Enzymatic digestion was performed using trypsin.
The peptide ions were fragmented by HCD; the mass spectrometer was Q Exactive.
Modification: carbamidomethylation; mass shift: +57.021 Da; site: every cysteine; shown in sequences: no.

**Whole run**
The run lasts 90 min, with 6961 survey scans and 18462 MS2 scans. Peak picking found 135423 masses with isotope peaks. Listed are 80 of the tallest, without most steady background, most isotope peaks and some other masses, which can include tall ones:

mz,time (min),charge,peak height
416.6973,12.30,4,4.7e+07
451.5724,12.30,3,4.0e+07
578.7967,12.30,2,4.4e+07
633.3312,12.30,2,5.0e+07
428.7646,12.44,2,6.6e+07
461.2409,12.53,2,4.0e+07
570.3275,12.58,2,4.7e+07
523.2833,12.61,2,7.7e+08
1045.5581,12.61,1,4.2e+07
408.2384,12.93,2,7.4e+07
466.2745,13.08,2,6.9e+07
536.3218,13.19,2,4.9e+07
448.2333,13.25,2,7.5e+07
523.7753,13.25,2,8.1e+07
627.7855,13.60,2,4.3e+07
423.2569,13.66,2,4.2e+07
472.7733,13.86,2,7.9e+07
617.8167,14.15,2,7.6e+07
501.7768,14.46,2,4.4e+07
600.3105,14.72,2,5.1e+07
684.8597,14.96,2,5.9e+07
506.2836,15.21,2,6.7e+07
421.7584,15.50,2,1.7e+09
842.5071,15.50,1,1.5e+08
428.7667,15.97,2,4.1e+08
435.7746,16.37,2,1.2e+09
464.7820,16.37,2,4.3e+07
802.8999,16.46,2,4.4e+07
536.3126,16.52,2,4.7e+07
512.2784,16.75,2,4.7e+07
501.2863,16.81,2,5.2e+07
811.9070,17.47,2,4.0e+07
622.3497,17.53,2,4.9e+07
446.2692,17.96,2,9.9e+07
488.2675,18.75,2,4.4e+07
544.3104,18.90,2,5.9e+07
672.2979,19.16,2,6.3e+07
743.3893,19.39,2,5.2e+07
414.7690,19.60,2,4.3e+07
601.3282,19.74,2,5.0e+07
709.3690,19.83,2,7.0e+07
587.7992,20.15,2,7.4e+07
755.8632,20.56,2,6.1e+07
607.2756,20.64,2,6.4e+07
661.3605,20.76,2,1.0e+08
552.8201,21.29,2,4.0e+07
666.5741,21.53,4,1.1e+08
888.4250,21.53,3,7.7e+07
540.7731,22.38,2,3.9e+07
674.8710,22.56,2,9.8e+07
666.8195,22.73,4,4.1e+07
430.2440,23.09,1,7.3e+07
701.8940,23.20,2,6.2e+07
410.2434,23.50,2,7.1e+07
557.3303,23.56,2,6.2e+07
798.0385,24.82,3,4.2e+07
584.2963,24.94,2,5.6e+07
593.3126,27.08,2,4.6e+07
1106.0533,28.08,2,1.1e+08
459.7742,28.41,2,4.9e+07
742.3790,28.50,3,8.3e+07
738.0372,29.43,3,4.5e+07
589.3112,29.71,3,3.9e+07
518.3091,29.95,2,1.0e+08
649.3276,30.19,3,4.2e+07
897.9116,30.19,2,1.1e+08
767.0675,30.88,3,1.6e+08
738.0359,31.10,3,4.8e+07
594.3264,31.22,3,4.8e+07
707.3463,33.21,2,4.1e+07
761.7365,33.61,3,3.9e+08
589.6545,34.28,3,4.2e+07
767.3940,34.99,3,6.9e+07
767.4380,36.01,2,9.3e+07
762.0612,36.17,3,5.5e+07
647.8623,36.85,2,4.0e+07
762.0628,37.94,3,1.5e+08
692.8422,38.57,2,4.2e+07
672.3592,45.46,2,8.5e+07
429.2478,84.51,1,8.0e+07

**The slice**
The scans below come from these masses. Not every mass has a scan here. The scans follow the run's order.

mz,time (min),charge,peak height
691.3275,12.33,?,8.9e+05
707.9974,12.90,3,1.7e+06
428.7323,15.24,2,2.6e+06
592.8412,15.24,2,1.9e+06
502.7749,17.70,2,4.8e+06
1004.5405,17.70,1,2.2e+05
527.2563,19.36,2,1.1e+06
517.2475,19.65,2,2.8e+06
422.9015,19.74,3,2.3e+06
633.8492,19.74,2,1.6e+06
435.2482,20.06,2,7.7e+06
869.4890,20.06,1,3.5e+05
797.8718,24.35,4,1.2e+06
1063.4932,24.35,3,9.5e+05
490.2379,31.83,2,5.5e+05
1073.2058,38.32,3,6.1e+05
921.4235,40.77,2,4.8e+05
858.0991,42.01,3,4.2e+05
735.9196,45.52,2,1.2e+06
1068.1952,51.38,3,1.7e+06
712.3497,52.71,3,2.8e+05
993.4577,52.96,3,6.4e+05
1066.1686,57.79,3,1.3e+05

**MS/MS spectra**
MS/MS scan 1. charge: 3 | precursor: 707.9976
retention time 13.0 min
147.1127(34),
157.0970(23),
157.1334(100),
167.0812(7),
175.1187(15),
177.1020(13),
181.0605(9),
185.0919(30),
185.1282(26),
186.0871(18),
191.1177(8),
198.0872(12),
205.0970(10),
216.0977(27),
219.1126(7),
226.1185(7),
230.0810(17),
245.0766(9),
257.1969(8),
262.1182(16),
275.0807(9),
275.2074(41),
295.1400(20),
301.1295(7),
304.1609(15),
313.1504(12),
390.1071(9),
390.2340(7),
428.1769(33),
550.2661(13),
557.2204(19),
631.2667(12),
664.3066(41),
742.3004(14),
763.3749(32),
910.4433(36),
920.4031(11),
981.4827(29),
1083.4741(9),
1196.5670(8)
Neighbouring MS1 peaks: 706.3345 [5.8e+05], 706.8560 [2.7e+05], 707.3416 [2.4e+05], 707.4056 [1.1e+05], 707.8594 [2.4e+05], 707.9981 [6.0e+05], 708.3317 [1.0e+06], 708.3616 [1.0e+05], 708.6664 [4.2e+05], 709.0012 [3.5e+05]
Sequence: ALPSQDEGQSQAFVNCDKK, 90%
Assigned peaks:
147.1127(34) = y1,
157.0970(23) = int. PS-CO,
157.1334(100) = a2,
167.0812(7) = int. PS-H2O,
175.1187(15) = none,
177.1020(13) = none,
181.0605(9) = none,
185.0919(30) = int. PS,
185.1282(26) = b2,
186.0871(18) = int. GQ,
191.1177(8) = int. AF-CO,
198.0872(12) = int. SQ-H2O,
205.0970(10) = none,
216.0977(27) = int. SQ,
219.1126(7) = int. AF,
226.1185(7) = none,
230.0810(17) = none,
245.0766(9) = int. DE,
257.1969(8) = y2-H2O,
262.1182(16) = none,
275.0807(9) = int. NC,
275.2074(41) = y2,
295.1400(20) = int. PSQ-H2O,
301.1295(7) = none,
304.1609(15) = none,
313.1504(12) = int. PSQ,
390.1071(9) = int. NCD,
390.2340(7) = y3,
428.1769(33) = int. PSQD,
550.2661(13) = y4,
557.2204(19) = int. PSQDE,
631.2667(12) = none,
664.3066(41) = y5,
742.3004(14) = none,
763.3749(32) = y6,
910.4433(36) = y7,
920.4031(11) = none,
981.4827(29) = y8,
1083.4741(9) = none,
1196.5670(8) = y10

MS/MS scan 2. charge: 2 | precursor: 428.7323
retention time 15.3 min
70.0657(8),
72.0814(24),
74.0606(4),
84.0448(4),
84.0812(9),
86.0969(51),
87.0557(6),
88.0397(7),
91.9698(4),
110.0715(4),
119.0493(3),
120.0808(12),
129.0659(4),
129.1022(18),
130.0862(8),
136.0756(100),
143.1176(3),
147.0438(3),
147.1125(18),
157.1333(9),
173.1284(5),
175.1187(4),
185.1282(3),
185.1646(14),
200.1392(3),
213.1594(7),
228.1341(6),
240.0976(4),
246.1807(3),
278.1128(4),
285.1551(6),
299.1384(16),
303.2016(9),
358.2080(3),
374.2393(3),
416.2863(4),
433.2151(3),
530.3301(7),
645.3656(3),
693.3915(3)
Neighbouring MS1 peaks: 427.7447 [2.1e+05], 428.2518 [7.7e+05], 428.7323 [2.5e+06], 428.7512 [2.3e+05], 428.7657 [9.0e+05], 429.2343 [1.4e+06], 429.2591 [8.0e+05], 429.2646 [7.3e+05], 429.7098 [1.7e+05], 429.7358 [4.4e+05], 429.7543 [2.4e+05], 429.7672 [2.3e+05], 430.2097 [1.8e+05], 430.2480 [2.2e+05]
Sequence: YYNIGVK, 98%
Assigned peaks:
70.0657(8) = none,
72.0814(24) = immonium V,
74.0606(4) = none,
84.0448(4) = none,
84.0812(9) = immonium K-NH3,
86.0969(51) = immonium L/I,
87.0557(6) = immonium N,
88.0397(7) = none,
91.9698(4) = none,
110.0715(4) = none,
119.0493(3) = none,
120.0808(12) = none,
129.0659(4) = none,
129.1022(18) = y1-H2O,
130.0862(8) = y1-NH3,
136.0756(100) = immonium Y,
143.1176(3) = none,
147.0438(3) = none,
147.1125(18) = y1,
157.1333(9) = none,
173.1284(5) = none,
175.1187(4) = none,
185.1282(3) = none,
185.1646(14) = none,
200.1392(3) = int. NI-CO,
213.1594(7) = none,
228.1341(6) = int. NI,
240.0976(4) = none,
246.1807(3) = y2,
278.1128(4) = int. YN,
285.1551(6) = int. NIG,
299.1384(16) = a2,
303.2016(9) = y3,
358.2080(3) = none,
374.2393(3) = none,
416.2863(4) = y4,
433.2151(3) = none,
530.3301(7) = y5,
645.3656(3) = none,
693.3915(3) = y6

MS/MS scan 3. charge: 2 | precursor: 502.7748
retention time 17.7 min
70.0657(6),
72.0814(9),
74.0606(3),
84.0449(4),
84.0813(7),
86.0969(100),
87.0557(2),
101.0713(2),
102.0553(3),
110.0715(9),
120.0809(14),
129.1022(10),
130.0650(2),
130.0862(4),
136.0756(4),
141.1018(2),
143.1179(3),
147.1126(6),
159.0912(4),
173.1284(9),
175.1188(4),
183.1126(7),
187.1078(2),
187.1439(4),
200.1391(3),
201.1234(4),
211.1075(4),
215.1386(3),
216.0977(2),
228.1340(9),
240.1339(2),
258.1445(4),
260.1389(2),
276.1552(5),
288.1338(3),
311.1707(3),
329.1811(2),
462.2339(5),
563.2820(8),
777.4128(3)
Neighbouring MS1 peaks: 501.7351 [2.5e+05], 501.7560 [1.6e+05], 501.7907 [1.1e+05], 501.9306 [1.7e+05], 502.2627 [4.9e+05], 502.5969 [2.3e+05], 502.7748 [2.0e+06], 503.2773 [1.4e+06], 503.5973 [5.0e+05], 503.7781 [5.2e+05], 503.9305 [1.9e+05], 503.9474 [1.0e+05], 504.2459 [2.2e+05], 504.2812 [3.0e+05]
Sequence: INTITWEK, 99%
Assigned peaks:
70.0657(6) = none,
72.0814(9) = none,
74.0606(3) = immonium T,
84.0449(4) = immonium E-H2O,
84.0813(7) = immonium K-NH3,
86.0969(100) = immonium L/I,
87.0557(2) = immonium N,
101.0713(2) = none,
102.0553(3) = immonium E,
110.0715(9) = none,
120.0809(14) = none,
129.1022(10) = y1-H2O,
130.0650(2) = none,
130.0862(4) = y1-NH3,
136.0756(4) = none,
141.1018(2) = none,
143.1179(3) = none,
147.1126(6) = y1,
159.0912(4) = immonium W,
173.1284(9) = none,
175.1188(4) = none,
183.1126(7) = none,
187.1078(2) = none,
187.1439(4) = int. TI-CO,
200.1391(3) = a2,
201.1234(4) = none,
211.1075(4) = b2-NH3,
215.1386(3) = int. TI,
216.0977(2) = int. NT,
228.1340(9) = b2,
240.1339(2) = none,
258.1445(4) = y2-H2O,
260.1389(2) = int. TW-CO,
276.1552(5) = y2,
288.1338(3) = int. TW,
311.1707(3) = b3-H2O,
329.1811(2) = b3,
462.2339(5) = y3,
563.2820(8) = y4,
777.4128(3) = y6

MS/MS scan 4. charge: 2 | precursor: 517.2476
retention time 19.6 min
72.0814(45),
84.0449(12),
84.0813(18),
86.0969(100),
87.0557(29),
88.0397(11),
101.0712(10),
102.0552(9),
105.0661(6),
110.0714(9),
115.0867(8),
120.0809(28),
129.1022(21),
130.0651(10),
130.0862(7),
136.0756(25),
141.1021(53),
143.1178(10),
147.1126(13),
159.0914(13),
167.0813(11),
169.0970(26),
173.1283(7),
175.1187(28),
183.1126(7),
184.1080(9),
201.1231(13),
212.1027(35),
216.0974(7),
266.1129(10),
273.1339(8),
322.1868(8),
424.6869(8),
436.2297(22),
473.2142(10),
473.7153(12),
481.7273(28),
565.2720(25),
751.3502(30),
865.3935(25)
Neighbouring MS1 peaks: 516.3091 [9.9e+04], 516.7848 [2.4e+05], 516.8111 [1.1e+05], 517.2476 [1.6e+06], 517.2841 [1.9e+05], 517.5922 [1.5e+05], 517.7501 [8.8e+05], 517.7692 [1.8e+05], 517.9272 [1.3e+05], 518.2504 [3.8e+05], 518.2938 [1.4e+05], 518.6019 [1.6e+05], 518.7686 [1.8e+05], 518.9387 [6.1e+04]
Sequence: APNWENFR, 99%
Assigned peaks:
72.0814(45) = none,
84.0449(12) = immonium E-H2O,
84.0813(18) = none,
86.0969(100) = none,
87.0557(29) = immonium N,
88.0397(11) = none,
101.0712(10) = none,
102.0552(9) = immonium E,
105.0661(6) = none,
110.0714(9) = none,
115.0867(8) = none,
120.0809(28) = immonium F,
129.1022(21) = none,
130.0651(10) = none,
130.0862(7) = none,
136.0756(25) = none,
141.1021(53) = a2,
143.1178(10) = none,
147.1126(13) = none,
159.0914(13) = immonium W,
167.0813(11) = none,
169.0970(26) = b2,
173.1283(7) = none,
175.1187(28) = y1,
183.1126(7) = none,
184.1080(9) = int. PN-CO,
201.1231(13) = none,
212.1027(35) = int. PN,
216.0974(7) = none,
266.1129(10) = b3-NH3,
273.1339(8) = none,
322.1868(8) = y2,
424.6869(8) = y6-NH3++,
436.2297(22) = y3,
473.2142(10) = y7-NH3++,
473.7153(12) = y7-NH3++ isotope,
481.7273(28) = y7++,
565.2720(25) = y4,
751.3502(30) = y5,
865.3935(25) = y6

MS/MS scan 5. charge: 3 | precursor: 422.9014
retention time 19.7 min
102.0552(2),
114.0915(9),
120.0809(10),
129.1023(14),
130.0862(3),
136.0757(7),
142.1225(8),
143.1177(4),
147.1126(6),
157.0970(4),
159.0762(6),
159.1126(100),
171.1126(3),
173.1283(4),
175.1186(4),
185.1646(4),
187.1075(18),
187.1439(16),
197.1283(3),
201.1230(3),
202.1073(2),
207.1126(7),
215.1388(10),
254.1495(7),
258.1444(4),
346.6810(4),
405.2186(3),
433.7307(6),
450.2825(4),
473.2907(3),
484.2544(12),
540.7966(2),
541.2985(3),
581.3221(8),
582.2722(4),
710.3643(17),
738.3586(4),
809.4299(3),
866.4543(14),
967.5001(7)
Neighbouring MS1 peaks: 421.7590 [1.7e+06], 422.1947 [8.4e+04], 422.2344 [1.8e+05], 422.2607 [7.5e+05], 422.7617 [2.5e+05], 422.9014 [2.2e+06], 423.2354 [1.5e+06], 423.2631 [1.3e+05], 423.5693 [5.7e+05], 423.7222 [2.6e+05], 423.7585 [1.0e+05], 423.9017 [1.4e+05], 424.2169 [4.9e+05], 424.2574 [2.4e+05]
Sequence: SVITGVEMFRK, 99%
Assigned peaks:
102.0552(2) = immonium E,
114.0915(9) = none,
120.0809(10) = immonium F,
129.1023(14) = y1-H2O,
130.0862(3) = y1-NH3,
136.0757(7) = none,
142.1225(8) = none,
143.1177(4) = none,
147.1126(6) = y1,
157.0970(4) = int. GV,
159.0762(6) = int. TG,
159.1126(100) = a2,
171.1126(3) = none,
173.1283(4) = none,
175.1186(4) = none,
185.1646(4) = none,
187.1075(18) = b2,
187.1439(16) = int. IT-CO,
197.1283(3) = int. IT-H2O,
201.1230(3) = none,
202.1073(2) = none,
207.1126(7) = none,
215.1388(10) = int. IT,
254.1495(7) = none,
258.1444(4) = int. TGV,
346.6810(4) = y5-H2O++,
405.2186(3) = y6++,
433.7307(6) = y7++,
450.2825(4) = y3,
473.2907(3) = none,
484.2544(12) = y8++,
540.7966(2) = y9++,
541.2985(3) = y9++ isotope,
581.3221(8) = y4,
582.2722(4) = none,
710.3643(17) = y5,
738.3586(4) = none,
809.4299(3) = y6,
866.4543(14) = y7,
967.5001(7) = y8

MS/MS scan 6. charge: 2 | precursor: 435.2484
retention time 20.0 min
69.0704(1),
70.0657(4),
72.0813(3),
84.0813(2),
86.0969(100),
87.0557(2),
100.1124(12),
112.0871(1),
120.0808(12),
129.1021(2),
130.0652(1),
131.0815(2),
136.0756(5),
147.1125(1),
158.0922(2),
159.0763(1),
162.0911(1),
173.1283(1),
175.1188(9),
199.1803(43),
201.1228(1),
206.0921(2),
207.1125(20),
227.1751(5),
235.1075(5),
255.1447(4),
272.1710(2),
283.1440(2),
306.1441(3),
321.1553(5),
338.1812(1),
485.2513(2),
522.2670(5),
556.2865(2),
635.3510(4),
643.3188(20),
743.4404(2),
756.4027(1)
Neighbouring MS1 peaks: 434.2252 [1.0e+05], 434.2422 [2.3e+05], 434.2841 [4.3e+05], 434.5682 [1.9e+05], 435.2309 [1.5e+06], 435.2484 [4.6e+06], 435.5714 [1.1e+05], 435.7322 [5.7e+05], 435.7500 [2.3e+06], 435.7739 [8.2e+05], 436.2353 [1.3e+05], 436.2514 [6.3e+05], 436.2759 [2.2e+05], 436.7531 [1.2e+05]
Sequence: LISAFYR, 99%
Assigned peaks:
69.0704(1) = none,
70.0657(4) = none,
72.0813(3) = none,
84.0813(2) = none,
86.0969(100) = immonium L/I,
87.0557(2) = none,
100.1124(12) = none,
112.0871(1) = immonium R-NH3,
120.0808(12) = immonium F,
129.1021(2) = none,
130.0652(1) = none,
131.0815(2) = int. SA-CO,
136.0756(5) = immonium Y,
147.1125(1) = none,
158.0922(2) = y1-NH3,
159.0763(1) = int. SA,
162.0911(1) = none,
173.1283(1) = int. IS-CO,
175.1188(9) = y1,
199.1803(43) = a2,
201.1228(1) = int. IS,
206.0921(2) = none,
207.1125(20) = none,
227.1751(5) = b2,
235.1075(5) = none,
255.1447(4) = none,
272.1710(2) = none,
283.1440(2) = none,
306.1441(3) = int. SAF,
321.1553(5) = y2-NH3,
338.1812(1) = y2,
485.2513(2) = y3,
522.2670(5) = none,
556.2865(2) = y4,
635.3510(4) = none,
643.3188(20) = y5,
743.4404(2) = none,
756.4027(1) = y6

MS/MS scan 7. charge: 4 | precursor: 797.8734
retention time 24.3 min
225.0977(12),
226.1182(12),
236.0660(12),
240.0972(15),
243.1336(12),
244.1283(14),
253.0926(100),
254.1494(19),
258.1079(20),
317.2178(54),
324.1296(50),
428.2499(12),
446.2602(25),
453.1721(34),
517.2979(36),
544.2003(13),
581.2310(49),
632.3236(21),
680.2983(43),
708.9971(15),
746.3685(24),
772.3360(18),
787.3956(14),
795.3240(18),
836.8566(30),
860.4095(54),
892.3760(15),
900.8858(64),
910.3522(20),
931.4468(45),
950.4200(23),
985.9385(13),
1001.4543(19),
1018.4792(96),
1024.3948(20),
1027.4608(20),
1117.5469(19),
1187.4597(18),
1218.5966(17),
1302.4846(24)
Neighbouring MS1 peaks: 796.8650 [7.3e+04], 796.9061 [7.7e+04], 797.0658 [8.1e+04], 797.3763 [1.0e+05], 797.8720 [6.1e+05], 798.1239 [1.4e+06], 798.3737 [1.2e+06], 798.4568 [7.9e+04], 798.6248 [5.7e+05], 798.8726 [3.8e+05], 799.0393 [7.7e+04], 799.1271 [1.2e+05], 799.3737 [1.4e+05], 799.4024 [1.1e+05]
Sequence: DHAEQVDDNYDKIEQVATVSANNDAEIGK, 99%
Assigned peaks:
225.0977(12) = a2,
226.1182(12) = none,
236.0660(12) = none,
240.0972(15) = int. EQ-H2O,
243.1336(12) = int. IE,
244.1283(14) = int. DK,
253.0926(100) = b2,
254.1494(19) = none,
258.1079(20) = int. EQ,
317.2178(54) = y3,
324.1296(50) = b3,
428.2499(12) = y4-H2O,
446.2602(25) = y4,
453.1721(34) = b4,
517.2979(36) = y5,
544.2003(13) = none,
581.2310(49) = b5,
632.3236(21) = y6,
680.2983(43) = b6,
708.9971(15) = none,
746.3685(24) = y7,
772.3360(18) = b13++,
787.3956(14) = none,
795.3240(18) = b7,
836.8566(30) = b14++,
860.4095(54) = y8,
892.3760(15) = b15-NH3++,
900.8858(64) = b15++,
910.3522(20) = b8,
931.4468(45) = y9,
950.4200(23) = b16++,
985.9385(13) = b17++,
1001.4543(19) = y10-NH3,
1018.4792(96) = y10,
1024.3948(20) = b9,
1027.4608(20) = b18-H2O++,
1117.5469(19) = y11,
1187.4597(18) = b10,
1218.5966(17) = y12,
1302.4846(24) = b11

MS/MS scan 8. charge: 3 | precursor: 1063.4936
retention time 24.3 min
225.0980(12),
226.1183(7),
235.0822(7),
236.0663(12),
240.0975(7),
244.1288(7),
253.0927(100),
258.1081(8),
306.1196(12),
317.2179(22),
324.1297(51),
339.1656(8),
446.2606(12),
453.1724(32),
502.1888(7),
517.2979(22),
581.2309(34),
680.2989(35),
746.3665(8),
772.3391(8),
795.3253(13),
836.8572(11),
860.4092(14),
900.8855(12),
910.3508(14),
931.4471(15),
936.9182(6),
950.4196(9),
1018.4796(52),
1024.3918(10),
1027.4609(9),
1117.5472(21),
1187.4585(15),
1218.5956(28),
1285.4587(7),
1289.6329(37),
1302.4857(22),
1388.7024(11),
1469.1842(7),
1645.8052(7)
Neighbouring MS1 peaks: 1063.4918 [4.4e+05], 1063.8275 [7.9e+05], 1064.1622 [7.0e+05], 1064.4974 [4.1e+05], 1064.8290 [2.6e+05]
Same neutral mass as scan 7, in a different charge state and at about the same time. Shared peaks include that scan's y4, y5, y7, y8, y9, y10, y11 and y12.
Sequence: DHAEQVDDNYDKIEQVATVSANNDAEIGK, 99%
Assigned peaks:
225.0980(12) = a2,
226.1183(7) = none,
235.0822(7) = b2-H2O,
236.0663(12) = none,
240.0975(7) = int. EQ-H2O,
244.1288(7) = int. DK,
253.0927(100) = b2,
258.1081(8) = int. EQ,
306.1196(12) = b3-H2O,
317.2179(22) = y3,
324.1297(51) = b3,
339.1656(8) = none,
446.2606(12) = y4,
453.1724(32) = b4,
502.1888(7) = none,
517.2979(22) = y5,
581.2309(34) = b5,
680.2989(35) = b6,
746.3665(8) = y7,
772.3391(8) = b13++,
795.3253(13) = b7,
836.8572(11) = b14++,
860.4092(14) = y8,
900.8855(12) = b15++,
910.3508(14) = b8,
931.4471(15) = y9,
936.9182(6) = none,
950.4196(9) = b16++,
1018.4796(52) = y10,
1024.3918(10) = b9,
1027.4609(9) = b18-H2O++,
1117.5472(21) = y11,
1187.4585(15) = b10,
1218.5956(28) = y12,
1285.4587(7) = b11-NH3,
1289.6329(37) = y13,
1302.4857(22) = b11,
1388.7024(11) = y14,
1469.1842(7) = none,
1645.8052(7) = y16

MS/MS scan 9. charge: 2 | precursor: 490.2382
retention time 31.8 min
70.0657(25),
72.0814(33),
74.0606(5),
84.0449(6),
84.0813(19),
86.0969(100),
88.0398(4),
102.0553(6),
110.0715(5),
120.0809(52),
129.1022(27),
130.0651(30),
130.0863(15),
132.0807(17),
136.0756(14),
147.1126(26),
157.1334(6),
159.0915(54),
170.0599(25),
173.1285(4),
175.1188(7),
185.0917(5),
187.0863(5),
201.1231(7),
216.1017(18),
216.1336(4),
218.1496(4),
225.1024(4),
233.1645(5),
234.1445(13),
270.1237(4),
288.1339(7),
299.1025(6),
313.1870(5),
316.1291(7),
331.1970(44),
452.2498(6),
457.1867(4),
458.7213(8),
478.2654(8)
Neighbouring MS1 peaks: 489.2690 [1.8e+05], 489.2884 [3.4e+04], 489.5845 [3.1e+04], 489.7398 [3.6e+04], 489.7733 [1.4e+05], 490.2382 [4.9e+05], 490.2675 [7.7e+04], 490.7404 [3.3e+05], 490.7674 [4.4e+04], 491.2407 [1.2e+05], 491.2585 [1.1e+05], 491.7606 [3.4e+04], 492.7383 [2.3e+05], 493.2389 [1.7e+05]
Sequence: WEWFPSK, 99%
Assigned peaks:
70.0657(25) = immonium P,
72.0814(33) = none,
74.0606(5) = none,
84.0449(6) = immonium E-H2O,
84.0813(19) = immonium K-NH3,
86.0969(100) = none,
88.0398(4) = none,
102.0553(6) = immonium E,
110.0715(5) = none,
120.0809(52) = immonium F,
129.1022(27) = y1-H2O,
130.0651(30) = none,
130.0863(15) = y1-NH3,
132.0807(17) = none,
136.0756(14) = none,
147.1126(26) = y1,
157.1334(6) = none,
159.0915(54) = immonium W,
170.0599(25) = none,
173.1285(4) = none,
175.1188(7) = none,
185.0917(5) = int. PS,
187.0863(5) = none,
201.1231(7) = none,
216.1017(18) = none,
216.1336(4) = y2-H2O,
218.1496(4) = none,
225.1024(4) = none,
233.1645(5) = none,
234.1445(13) = y2,
270.1237(4) = none,
288.1339(7) = a2,
299.1025(6) = none,
313.1870(5) = y3-H2O,
316.1291(7) = b2,
331.1970(44) = y3,
452.2498(6) = none,
457.1867(4) = none,
458.7213(8) = none,
478.2654(8) = y4

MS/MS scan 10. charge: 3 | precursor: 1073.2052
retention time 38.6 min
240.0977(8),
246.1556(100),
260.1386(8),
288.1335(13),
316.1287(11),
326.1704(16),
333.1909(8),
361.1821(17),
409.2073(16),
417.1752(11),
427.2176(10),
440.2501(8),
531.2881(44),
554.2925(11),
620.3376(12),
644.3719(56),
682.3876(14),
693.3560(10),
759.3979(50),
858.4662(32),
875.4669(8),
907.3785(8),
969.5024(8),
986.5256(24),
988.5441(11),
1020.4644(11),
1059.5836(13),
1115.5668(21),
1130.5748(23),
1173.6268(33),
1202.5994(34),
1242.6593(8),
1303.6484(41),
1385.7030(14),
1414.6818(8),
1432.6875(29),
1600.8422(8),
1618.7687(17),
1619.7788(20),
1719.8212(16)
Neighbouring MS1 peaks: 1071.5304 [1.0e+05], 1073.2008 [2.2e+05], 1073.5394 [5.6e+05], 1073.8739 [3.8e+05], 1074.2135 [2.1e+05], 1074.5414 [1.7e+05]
Sequence: TRPEVVSVM(ox)GGILQQEQDTLIENTDDWK, 60%; or something unlisted, 40%
Assigned peaks:
240.0977(8) = none,
246.1556(100) = none,
260.1386(8) = none,
288.1335(13) = none,
316.1287(11) = none,
326.1704(16) = none,
333.1909(8) = y2,
361.1821(17) = none,
409.2073(16) = none,
417.1752(11) = none,
427.2176(10) = none,
440.2501(8) = none,
531.2881(44) = none,
554.2925(11) = none,
620.3376(12) = none,
644.3719(56) = none,
682.3876(14) = b6,
693.3560(10) = none,
759.3979(50) = none,
858.4662(32) = none,
875.4669(8) = none,
907.3785(8) = y7,
969.5024(8) = none,
986.5256(24) = none,
988.5441(11) = none,
1020.4644(11) = y8,
1059.5836(13) = none,
1115.5668(21) = none,
1130.5748(23) = none,
1173.6268(33) = none,
1202.5994(34) = none,
1242.6593(8) = b12,
1303.6484(41) = none,
1385.7030(14) = b25++,
1414.6818(8) = none,
1432.6875(29) = none,
1600.8422(8) = none,
1618.7687(17) = none,
1619.7788(20) = none,
1719.8212(16) = none

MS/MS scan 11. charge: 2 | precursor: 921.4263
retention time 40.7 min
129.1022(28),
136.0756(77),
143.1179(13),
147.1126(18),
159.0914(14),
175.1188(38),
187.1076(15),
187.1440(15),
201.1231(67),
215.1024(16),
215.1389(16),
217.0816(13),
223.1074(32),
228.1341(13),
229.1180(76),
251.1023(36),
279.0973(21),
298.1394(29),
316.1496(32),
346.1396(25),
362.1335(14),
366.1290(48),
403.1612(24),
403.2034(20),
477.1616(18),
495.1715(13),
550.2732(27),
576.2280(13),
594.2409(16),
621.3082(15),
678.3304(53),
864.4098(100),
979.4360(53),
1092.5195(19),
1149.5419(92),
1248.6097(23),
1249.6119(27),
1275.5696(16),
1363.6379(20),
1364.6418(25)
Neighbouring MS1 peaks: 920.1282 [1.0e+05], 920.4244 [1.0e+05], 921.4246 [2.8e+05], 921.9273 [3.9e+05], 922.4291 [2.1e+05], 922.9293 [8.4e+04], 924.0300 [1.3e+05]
Sequence: VESYDVGLDWGAFNNR, 99%
Assigned peaks:
129.1022(28) = none,
136.0756(77) = immonium Y,
143.1179(13) = none,
147.1126(18) = none,
159.0914(14) = immonium W,
175.1188(38) = y1,
187.1076(15) = int. DV-CO,
187.1440(15) = none,
201.1231(67) = a2,
215.1024(16) = int. DV,
215.1389(16) = none,
217.0816(13) = int. ES,
223.1074(32) = int. SY-CO,
228.1341(13) = none,
229.1180(76) = b2,
251.1023(36) = int. SY,
279.0973(21) = int. YD,
298.1394(29) = b3-H2O,
316.1496(32) = b3,
346.1396(25) = none,
362.1335(14) = none,
366.1290(48) = int. SYD,
403.1612(24) = none,
403.2034(20) = y3,
477.1616(18) = none,
495.1715(13) = int. ESYD,
550.2732(27) = y4,
576.2280(13) = b5-H2O,
594.2409(16) = b5,
621.3082(15) = y5,
678.3304(53) = y6,
864.4098(100) = y7,
979.4360(53) = y8,
1092.5195(19) = y9,
1149.5419(92) = y10,
1248.6097(23) = y11,
1249.6119(27) = y11 isotope,
1275.5696(16) = none,
1363.6379(20) = y12,
1364.6418(25) = y12 isotope

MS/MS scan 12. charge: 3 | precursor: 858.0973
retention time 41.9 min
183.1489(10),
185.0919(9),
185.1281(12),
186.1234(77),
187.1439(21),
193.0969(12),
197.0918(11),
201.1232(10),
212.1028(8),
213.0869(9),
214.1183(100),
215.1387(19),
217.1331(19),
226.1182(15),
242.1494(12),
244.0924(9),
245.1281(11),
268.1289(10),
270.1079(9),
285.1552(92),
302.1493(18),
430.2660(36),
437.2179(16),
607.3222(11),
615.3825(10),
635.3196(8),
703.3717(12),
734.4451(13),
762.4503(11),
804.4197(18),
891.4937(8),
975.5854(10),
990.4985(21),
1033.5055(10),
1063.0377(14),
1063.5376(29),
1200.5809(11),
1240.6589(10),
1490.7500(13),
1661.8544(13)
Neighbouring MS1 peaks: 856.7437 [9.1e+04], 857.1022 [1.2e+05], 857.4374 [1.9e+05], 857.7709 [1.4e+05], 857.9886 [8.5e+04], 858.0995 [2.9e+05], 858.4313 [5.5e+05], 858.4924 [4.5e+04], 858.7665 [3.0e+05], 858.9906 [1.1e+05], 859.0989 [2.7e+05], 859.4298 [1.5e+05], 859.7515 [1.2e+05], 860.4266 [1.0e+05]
Sequence: NVAYPFGYGLSYTTFEFGKPSVK, 90%
Assigned peaks:
183.1489(10) = none,
185.0919(9) = int. PS,
185.1281(12) = none,
186.1234(77) = a2,
187.1439(21) = none,
193.0969(12) = none,
197.0918(11) = b2-NH3,
201.1232(10) = int. LS,
212.1028(8) = none,
213.0869(9) = none,
214.1183(100) = b2,
215.1387(19) = none,
217.1331(19) = int. PF-CO,
226.1182(15) = none,
242.1494(12) = none,
244.0924(9) = none,
245.1281(11) = int. PF,
268.1289(10) = b3-NH3,
270.1079(9) = none,
285.1552(92) = b3,
302.1493(18) = int. PFG,
430.2660(36) = y4,
437.2179(16) = none,
607.3222(11) = none,
615.3825(10) = y6,
635.3196(8) = int. PFGYGL,
703.3717(12) = none,
734.4451(13) = none,
762.4503(11) = y7,
804.4197(18) = none,
891.4937(8) = y8,
975.5854(10) = none,
990.4985(21) = none,
1033.5055(10) = none,
1063.0377(14) = y19++,
1063.5376(29) = y19++ isotope,
1200.5809(11) = none,
1240.6589(10) = y11,
1490.7500(13) = y13,
1661.8544(13) = none

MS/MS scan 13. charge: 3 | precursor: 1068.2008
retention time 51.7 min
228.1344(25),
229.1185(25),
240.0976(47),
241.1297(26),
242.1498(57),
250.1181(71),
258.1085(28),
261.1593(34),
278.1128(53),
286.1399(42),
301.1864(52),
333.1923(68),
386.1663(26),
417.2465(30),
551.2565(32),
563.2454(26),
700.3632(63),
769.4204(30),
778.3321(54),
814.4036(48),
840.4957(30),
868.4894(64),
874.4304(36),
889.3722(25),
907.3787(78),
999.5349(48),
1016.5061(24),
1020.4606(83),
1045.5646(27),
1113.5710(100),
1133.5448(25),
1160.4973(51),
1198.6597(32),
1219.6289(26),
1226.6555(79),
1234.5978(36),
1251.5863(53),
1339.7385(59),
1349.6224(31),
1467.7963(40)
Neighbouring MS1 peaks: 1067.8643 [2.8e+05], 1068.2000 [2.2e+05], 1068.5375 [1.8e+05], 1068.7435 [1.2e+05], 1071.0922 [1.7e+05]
Sequence: TRPEVVSVMGGILQQEQDTLIENTDDWK at M+1, 95%
Assigned peaks:
228.1344(25) = int. GGI,
229.1185(25) = int. EV,
240.0976(47) = int. QE-H2O,
241.1297(26) = b2-NH3,
242.1498(57) = int. LQ,
250.1181(71) = none,
258.1085(28) = int. QE,
261.1593(34) = none,
278.1128(53) = none,
286.1399(42) = none,
301.1864(52) = none,
333.1923(68) = y2,
386.1663(26) = int. QQE,
417.2465(30) = none,
551.2565(32) = none,
563.2454(26) = y4,
700.3632(63) = none,
769.4204(30) = b7,
778.3321(54) = y6,
814.4036(48) = none,
840.4957(30) = a8,
868.4894(64) = b8,
874.4304(36) = none,
889.3722(25) = y7-H2O,
907.3787(78) = y7,
999.5349(48) = b9,
1016.5061(24) = none,
1020.4606(83) = y8,
1045.5646(27) = none,
1113.5710(100) = b11,
1133.5448(25) = y9,
1160.4973(51) = none,
1198.6597(32) = a12,
1219.6289(26) = none,
1226.6555(79) = b12,
1234.5978(36) = y10,
1251.5863(53) = y22-H2O++,
1339.7385(59) = b13,
1349.6224(31) = y11,
1467.7963(40) = b14

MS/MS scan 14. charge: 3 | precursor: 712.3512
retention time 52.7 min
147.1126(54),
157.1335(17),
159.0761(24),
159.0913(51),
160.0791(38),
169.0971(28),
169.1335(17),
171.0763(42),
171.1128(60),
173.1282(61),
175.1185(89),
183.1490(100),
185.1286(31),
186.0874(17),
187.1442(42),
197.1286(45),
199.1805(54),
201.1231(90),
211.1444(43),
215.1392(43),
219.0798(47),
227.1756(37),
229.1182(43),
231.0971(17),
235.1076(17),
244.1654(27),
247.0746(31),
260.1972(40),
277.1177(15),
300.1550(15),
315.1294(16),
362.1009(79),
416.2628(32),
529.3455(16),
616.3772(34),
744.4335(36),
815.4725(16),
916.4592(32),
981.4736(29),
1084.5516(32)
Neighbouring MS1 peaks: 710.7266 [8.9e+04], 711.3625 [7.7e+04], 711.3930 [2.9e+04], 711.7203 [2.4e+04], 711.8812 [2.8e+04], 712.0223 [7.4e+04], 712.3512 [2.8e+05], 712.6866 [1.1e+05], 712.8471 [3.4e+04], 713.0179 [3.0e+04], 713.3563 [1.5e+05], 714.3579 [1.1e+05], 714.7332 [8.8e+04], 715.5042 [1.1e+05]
Sequence: DMDLIEANEAFAAQSIAVAR, 90%
Assigned peaks:
147.1126(54) = none,
157.1335(17) = none,
159.0761(24) = none,
159.0913(51) = none,
160.0791(38) = none,
169.0971(28) = none,
169.1335(17) = none,
171.0763(42) = none,
171.1128(60) = none,
173.1282(61) = none,
175.1185(89) = y1,
183.1490(100) = none,
185.1286(31) = none,
186.0874(17) = none,
187.1442(42) = none,
197.1286(45) = none,
199.1805(54) = none,
201.1231(90) = none,
211.1444(43) = none,
215.1392(43) = none,
219.0798(47) = a2,
227.1756(37) = none,
229.1182(43) = none,
231.0971(17) = none,
235.1076(17) = none,
244.1654(27) = none,
247.0746(31) = b2,
260.1972(40) = none,
277.1177(15) = none,
300.1550(15) = none,
315.1294(16) = int. EAN,
362.1009(79) = b3,
416.2628(32) = y4,
529.3455(16) = y5,
616.3772(34) = y6,
744.4335(36) = y7,
815.4725(16) = y8,
916.4592(32) = none,
981.4736(29) = none,
1084.5516(32) = none

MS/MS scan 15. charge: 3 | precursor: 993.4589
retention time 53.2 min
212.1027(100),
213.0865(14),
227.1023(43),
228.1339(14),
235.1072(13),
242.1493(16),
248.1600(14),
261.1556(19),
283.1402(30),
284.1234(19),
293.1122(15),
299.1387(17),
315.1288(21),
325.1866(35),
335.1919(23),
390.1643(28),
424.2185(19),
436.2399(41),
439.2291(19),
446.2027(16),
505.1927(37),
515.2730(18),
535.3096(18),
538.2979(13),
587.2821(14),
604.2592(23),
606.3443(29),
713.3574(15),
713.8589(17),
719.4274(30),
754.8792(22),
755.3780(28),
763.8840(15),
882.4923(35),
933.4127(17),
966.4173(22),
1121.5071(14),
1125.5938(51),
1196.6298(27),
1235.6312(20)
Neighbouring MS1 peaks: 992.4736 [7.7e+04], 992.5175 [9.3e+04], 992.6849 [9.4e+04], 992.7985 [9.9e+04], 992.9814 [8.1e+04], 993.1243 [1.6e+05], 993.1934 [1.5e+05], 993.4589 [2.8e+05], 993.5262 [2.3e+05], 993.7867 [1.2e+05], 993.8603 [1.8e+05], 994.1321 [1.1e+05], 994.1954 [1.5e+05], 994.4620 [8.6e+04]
Sequence: AVPEYDVITDPGQYYEAVYSEYYNK at M+2, 60%; or something unlisted, 40%
Assigned peaks:
212.1027(100) = none,
213.0865(14) = none,
227.1023(43) = none,
228.1339(14) = none,
235.1072(13) = none,
242.1493(16) = none,
248.1600(14) = none,
261.1556(19) = y2,
283.1402(30) = none,
284.1234(19) = none,
293.1122(15) = none,
299.1387(17) = none,
315.1288(21) = none,
325.1866(35) = none,
335.1919(23) = none,
390.1643(28) = none,
424.2185(19) = y3,
436.2399(41) = none,
439.2291(19) = none,
446.2027(16) = none,
505.1927(37) = none,
515.2730(18) = none,
535.3096(18) = none,
538.2979(13) = none,
587.2821(14) = y4,
604.2592(23) = none,
606.3443(29) = none,
713.3574(15) = none,
713.8589(17) = none,
719.4274(30) = none,
754.8792(22) = none,
755.3780(28) = none,
763.8840(15) = none,
882.4923(35) = none,
933.4127(17) = none,
966.4173(22) = y7,
1121.5071(14) = none,
1125.5938(51) = none,
1196.6298(27) = none,
1235.6312(20) = none

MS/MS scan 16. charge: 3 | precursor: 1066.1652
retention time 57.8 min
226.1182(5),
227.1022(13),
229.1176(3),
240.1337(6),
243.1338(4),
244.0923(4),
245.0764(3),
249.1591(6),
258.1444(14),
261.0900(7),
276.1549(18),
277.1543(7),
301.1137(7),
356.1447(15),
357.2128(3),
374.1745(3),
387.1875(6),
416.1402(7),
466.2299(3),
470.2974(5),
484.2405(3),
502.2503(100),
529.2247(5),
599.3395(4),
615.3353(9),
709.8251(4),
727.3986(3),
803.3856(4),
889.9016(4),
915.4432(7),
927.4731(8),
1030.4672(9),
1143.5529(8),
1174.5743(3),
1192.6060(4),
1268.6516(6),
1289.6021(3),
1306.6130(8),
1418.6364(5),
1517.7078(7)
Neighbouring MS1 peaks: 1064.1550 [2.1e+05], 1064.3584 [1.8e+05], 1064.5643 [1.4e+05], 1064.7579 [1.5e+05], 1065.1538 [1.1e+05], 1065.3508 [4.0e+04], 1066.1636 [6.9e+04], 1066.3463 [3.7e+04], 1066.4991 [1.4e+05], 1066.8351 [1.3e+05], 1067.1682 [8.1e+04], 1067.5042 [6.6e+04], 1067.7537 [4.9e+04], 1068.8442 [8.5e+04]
Sequence: DKLLEGAANFDDEVMELYLDGQDIPEEK, 99%
Assigned peaks:
226.1182(5) = b2-H2O,
227.1022(13) = b2-NH3,
229.1176(3) = int. EV,
240.1337(6) = none,
243.1338(4) = int. LE,
244.0923(4) = int. QD,
245.0764(3) = int. DE,
249.1591(6) = int. LY-CO,
258.1444(14) = y2-H2O,
261.0900(7) = int. ME,
276.1549(18) = y2,
277.1543(7) = int. LY,
301.1137(7) = int. DGQ,
356.1447(15) = int. PEE,
357.2128(3) = b3,
374.1745(3) = int. MEL,
387.1875(6) = y3-H2O,
416.1402(7) = int. DGQD,
466.2299(3) = none,
470.2974(5) = b4,
484.2405(3) = y4-H2O,
502.2503(100) = y4,
529.2247(5) = none,
599.3395(4) = b5,
615.3353(9) = y5,
709.8251(4) = b13++,
727.3986(3) = b7,
803.3856(4) = none,
889.9016(4) = none,
915.4432(7) = y8,
927.4731(8) = none,
1030.4672(9) = y9,
1143.5529(8) = y10,
1174.5743(3) = b11,
1192.6060(4) = none,
1268.6516(6) = none,
1289.6021(3) = b12,
1306.6130(8) = y11,
1418.6364(5) = b13,
1517.7078(7) = b14

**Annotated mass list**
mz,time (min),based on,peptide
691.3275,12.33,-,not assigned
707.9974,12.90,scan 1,ALPSQDEGQSQAFVNCDKK
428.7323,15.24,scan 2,YYNIGVK
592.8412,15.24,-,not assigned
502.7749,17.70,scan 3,INTITWEK
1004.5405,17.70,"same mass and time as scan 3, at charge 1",INTITWEK
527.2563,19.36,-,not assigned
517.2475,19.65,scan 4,APNWENFR
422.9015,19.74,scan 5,SVITGVEMFRK
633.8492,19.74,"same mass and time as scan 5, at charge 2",SVITGVEMFRK
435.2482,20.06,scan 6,LISAFYR
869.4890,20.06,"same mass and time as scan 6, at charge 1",LISAFYR
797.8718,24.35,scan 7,DHAEQVDDNYDKIEQVATVSANNDAEIGK
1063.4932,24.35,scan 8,DHAEQVDDNYDKIEQVATVSANNDAEIGK
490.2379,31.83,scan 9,WEWFPSK
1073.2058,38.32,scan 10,TRPEVVSVM(ox)GGILQQEQDTLIENTDDWK (uncertain)
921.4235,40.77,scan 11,VESYDVGLDWGAFNNR
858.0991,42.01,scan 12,NVAYPFGYGLSYTTFEFGKPSVK
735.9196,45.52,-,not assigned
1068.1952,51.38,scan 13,TRPEVVSVMGGILQQEQDTLIENTDDWK at M+1
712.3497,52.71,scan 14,DMDLIEANEAFAAQSIAVAR
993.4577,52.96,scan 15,AVPEYDVITDPGQYYEAVYSEYYNK at M+2 (uncertain)
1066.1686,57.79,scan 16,DKLLEGAANFDDEVMELYLDGQDIPEEK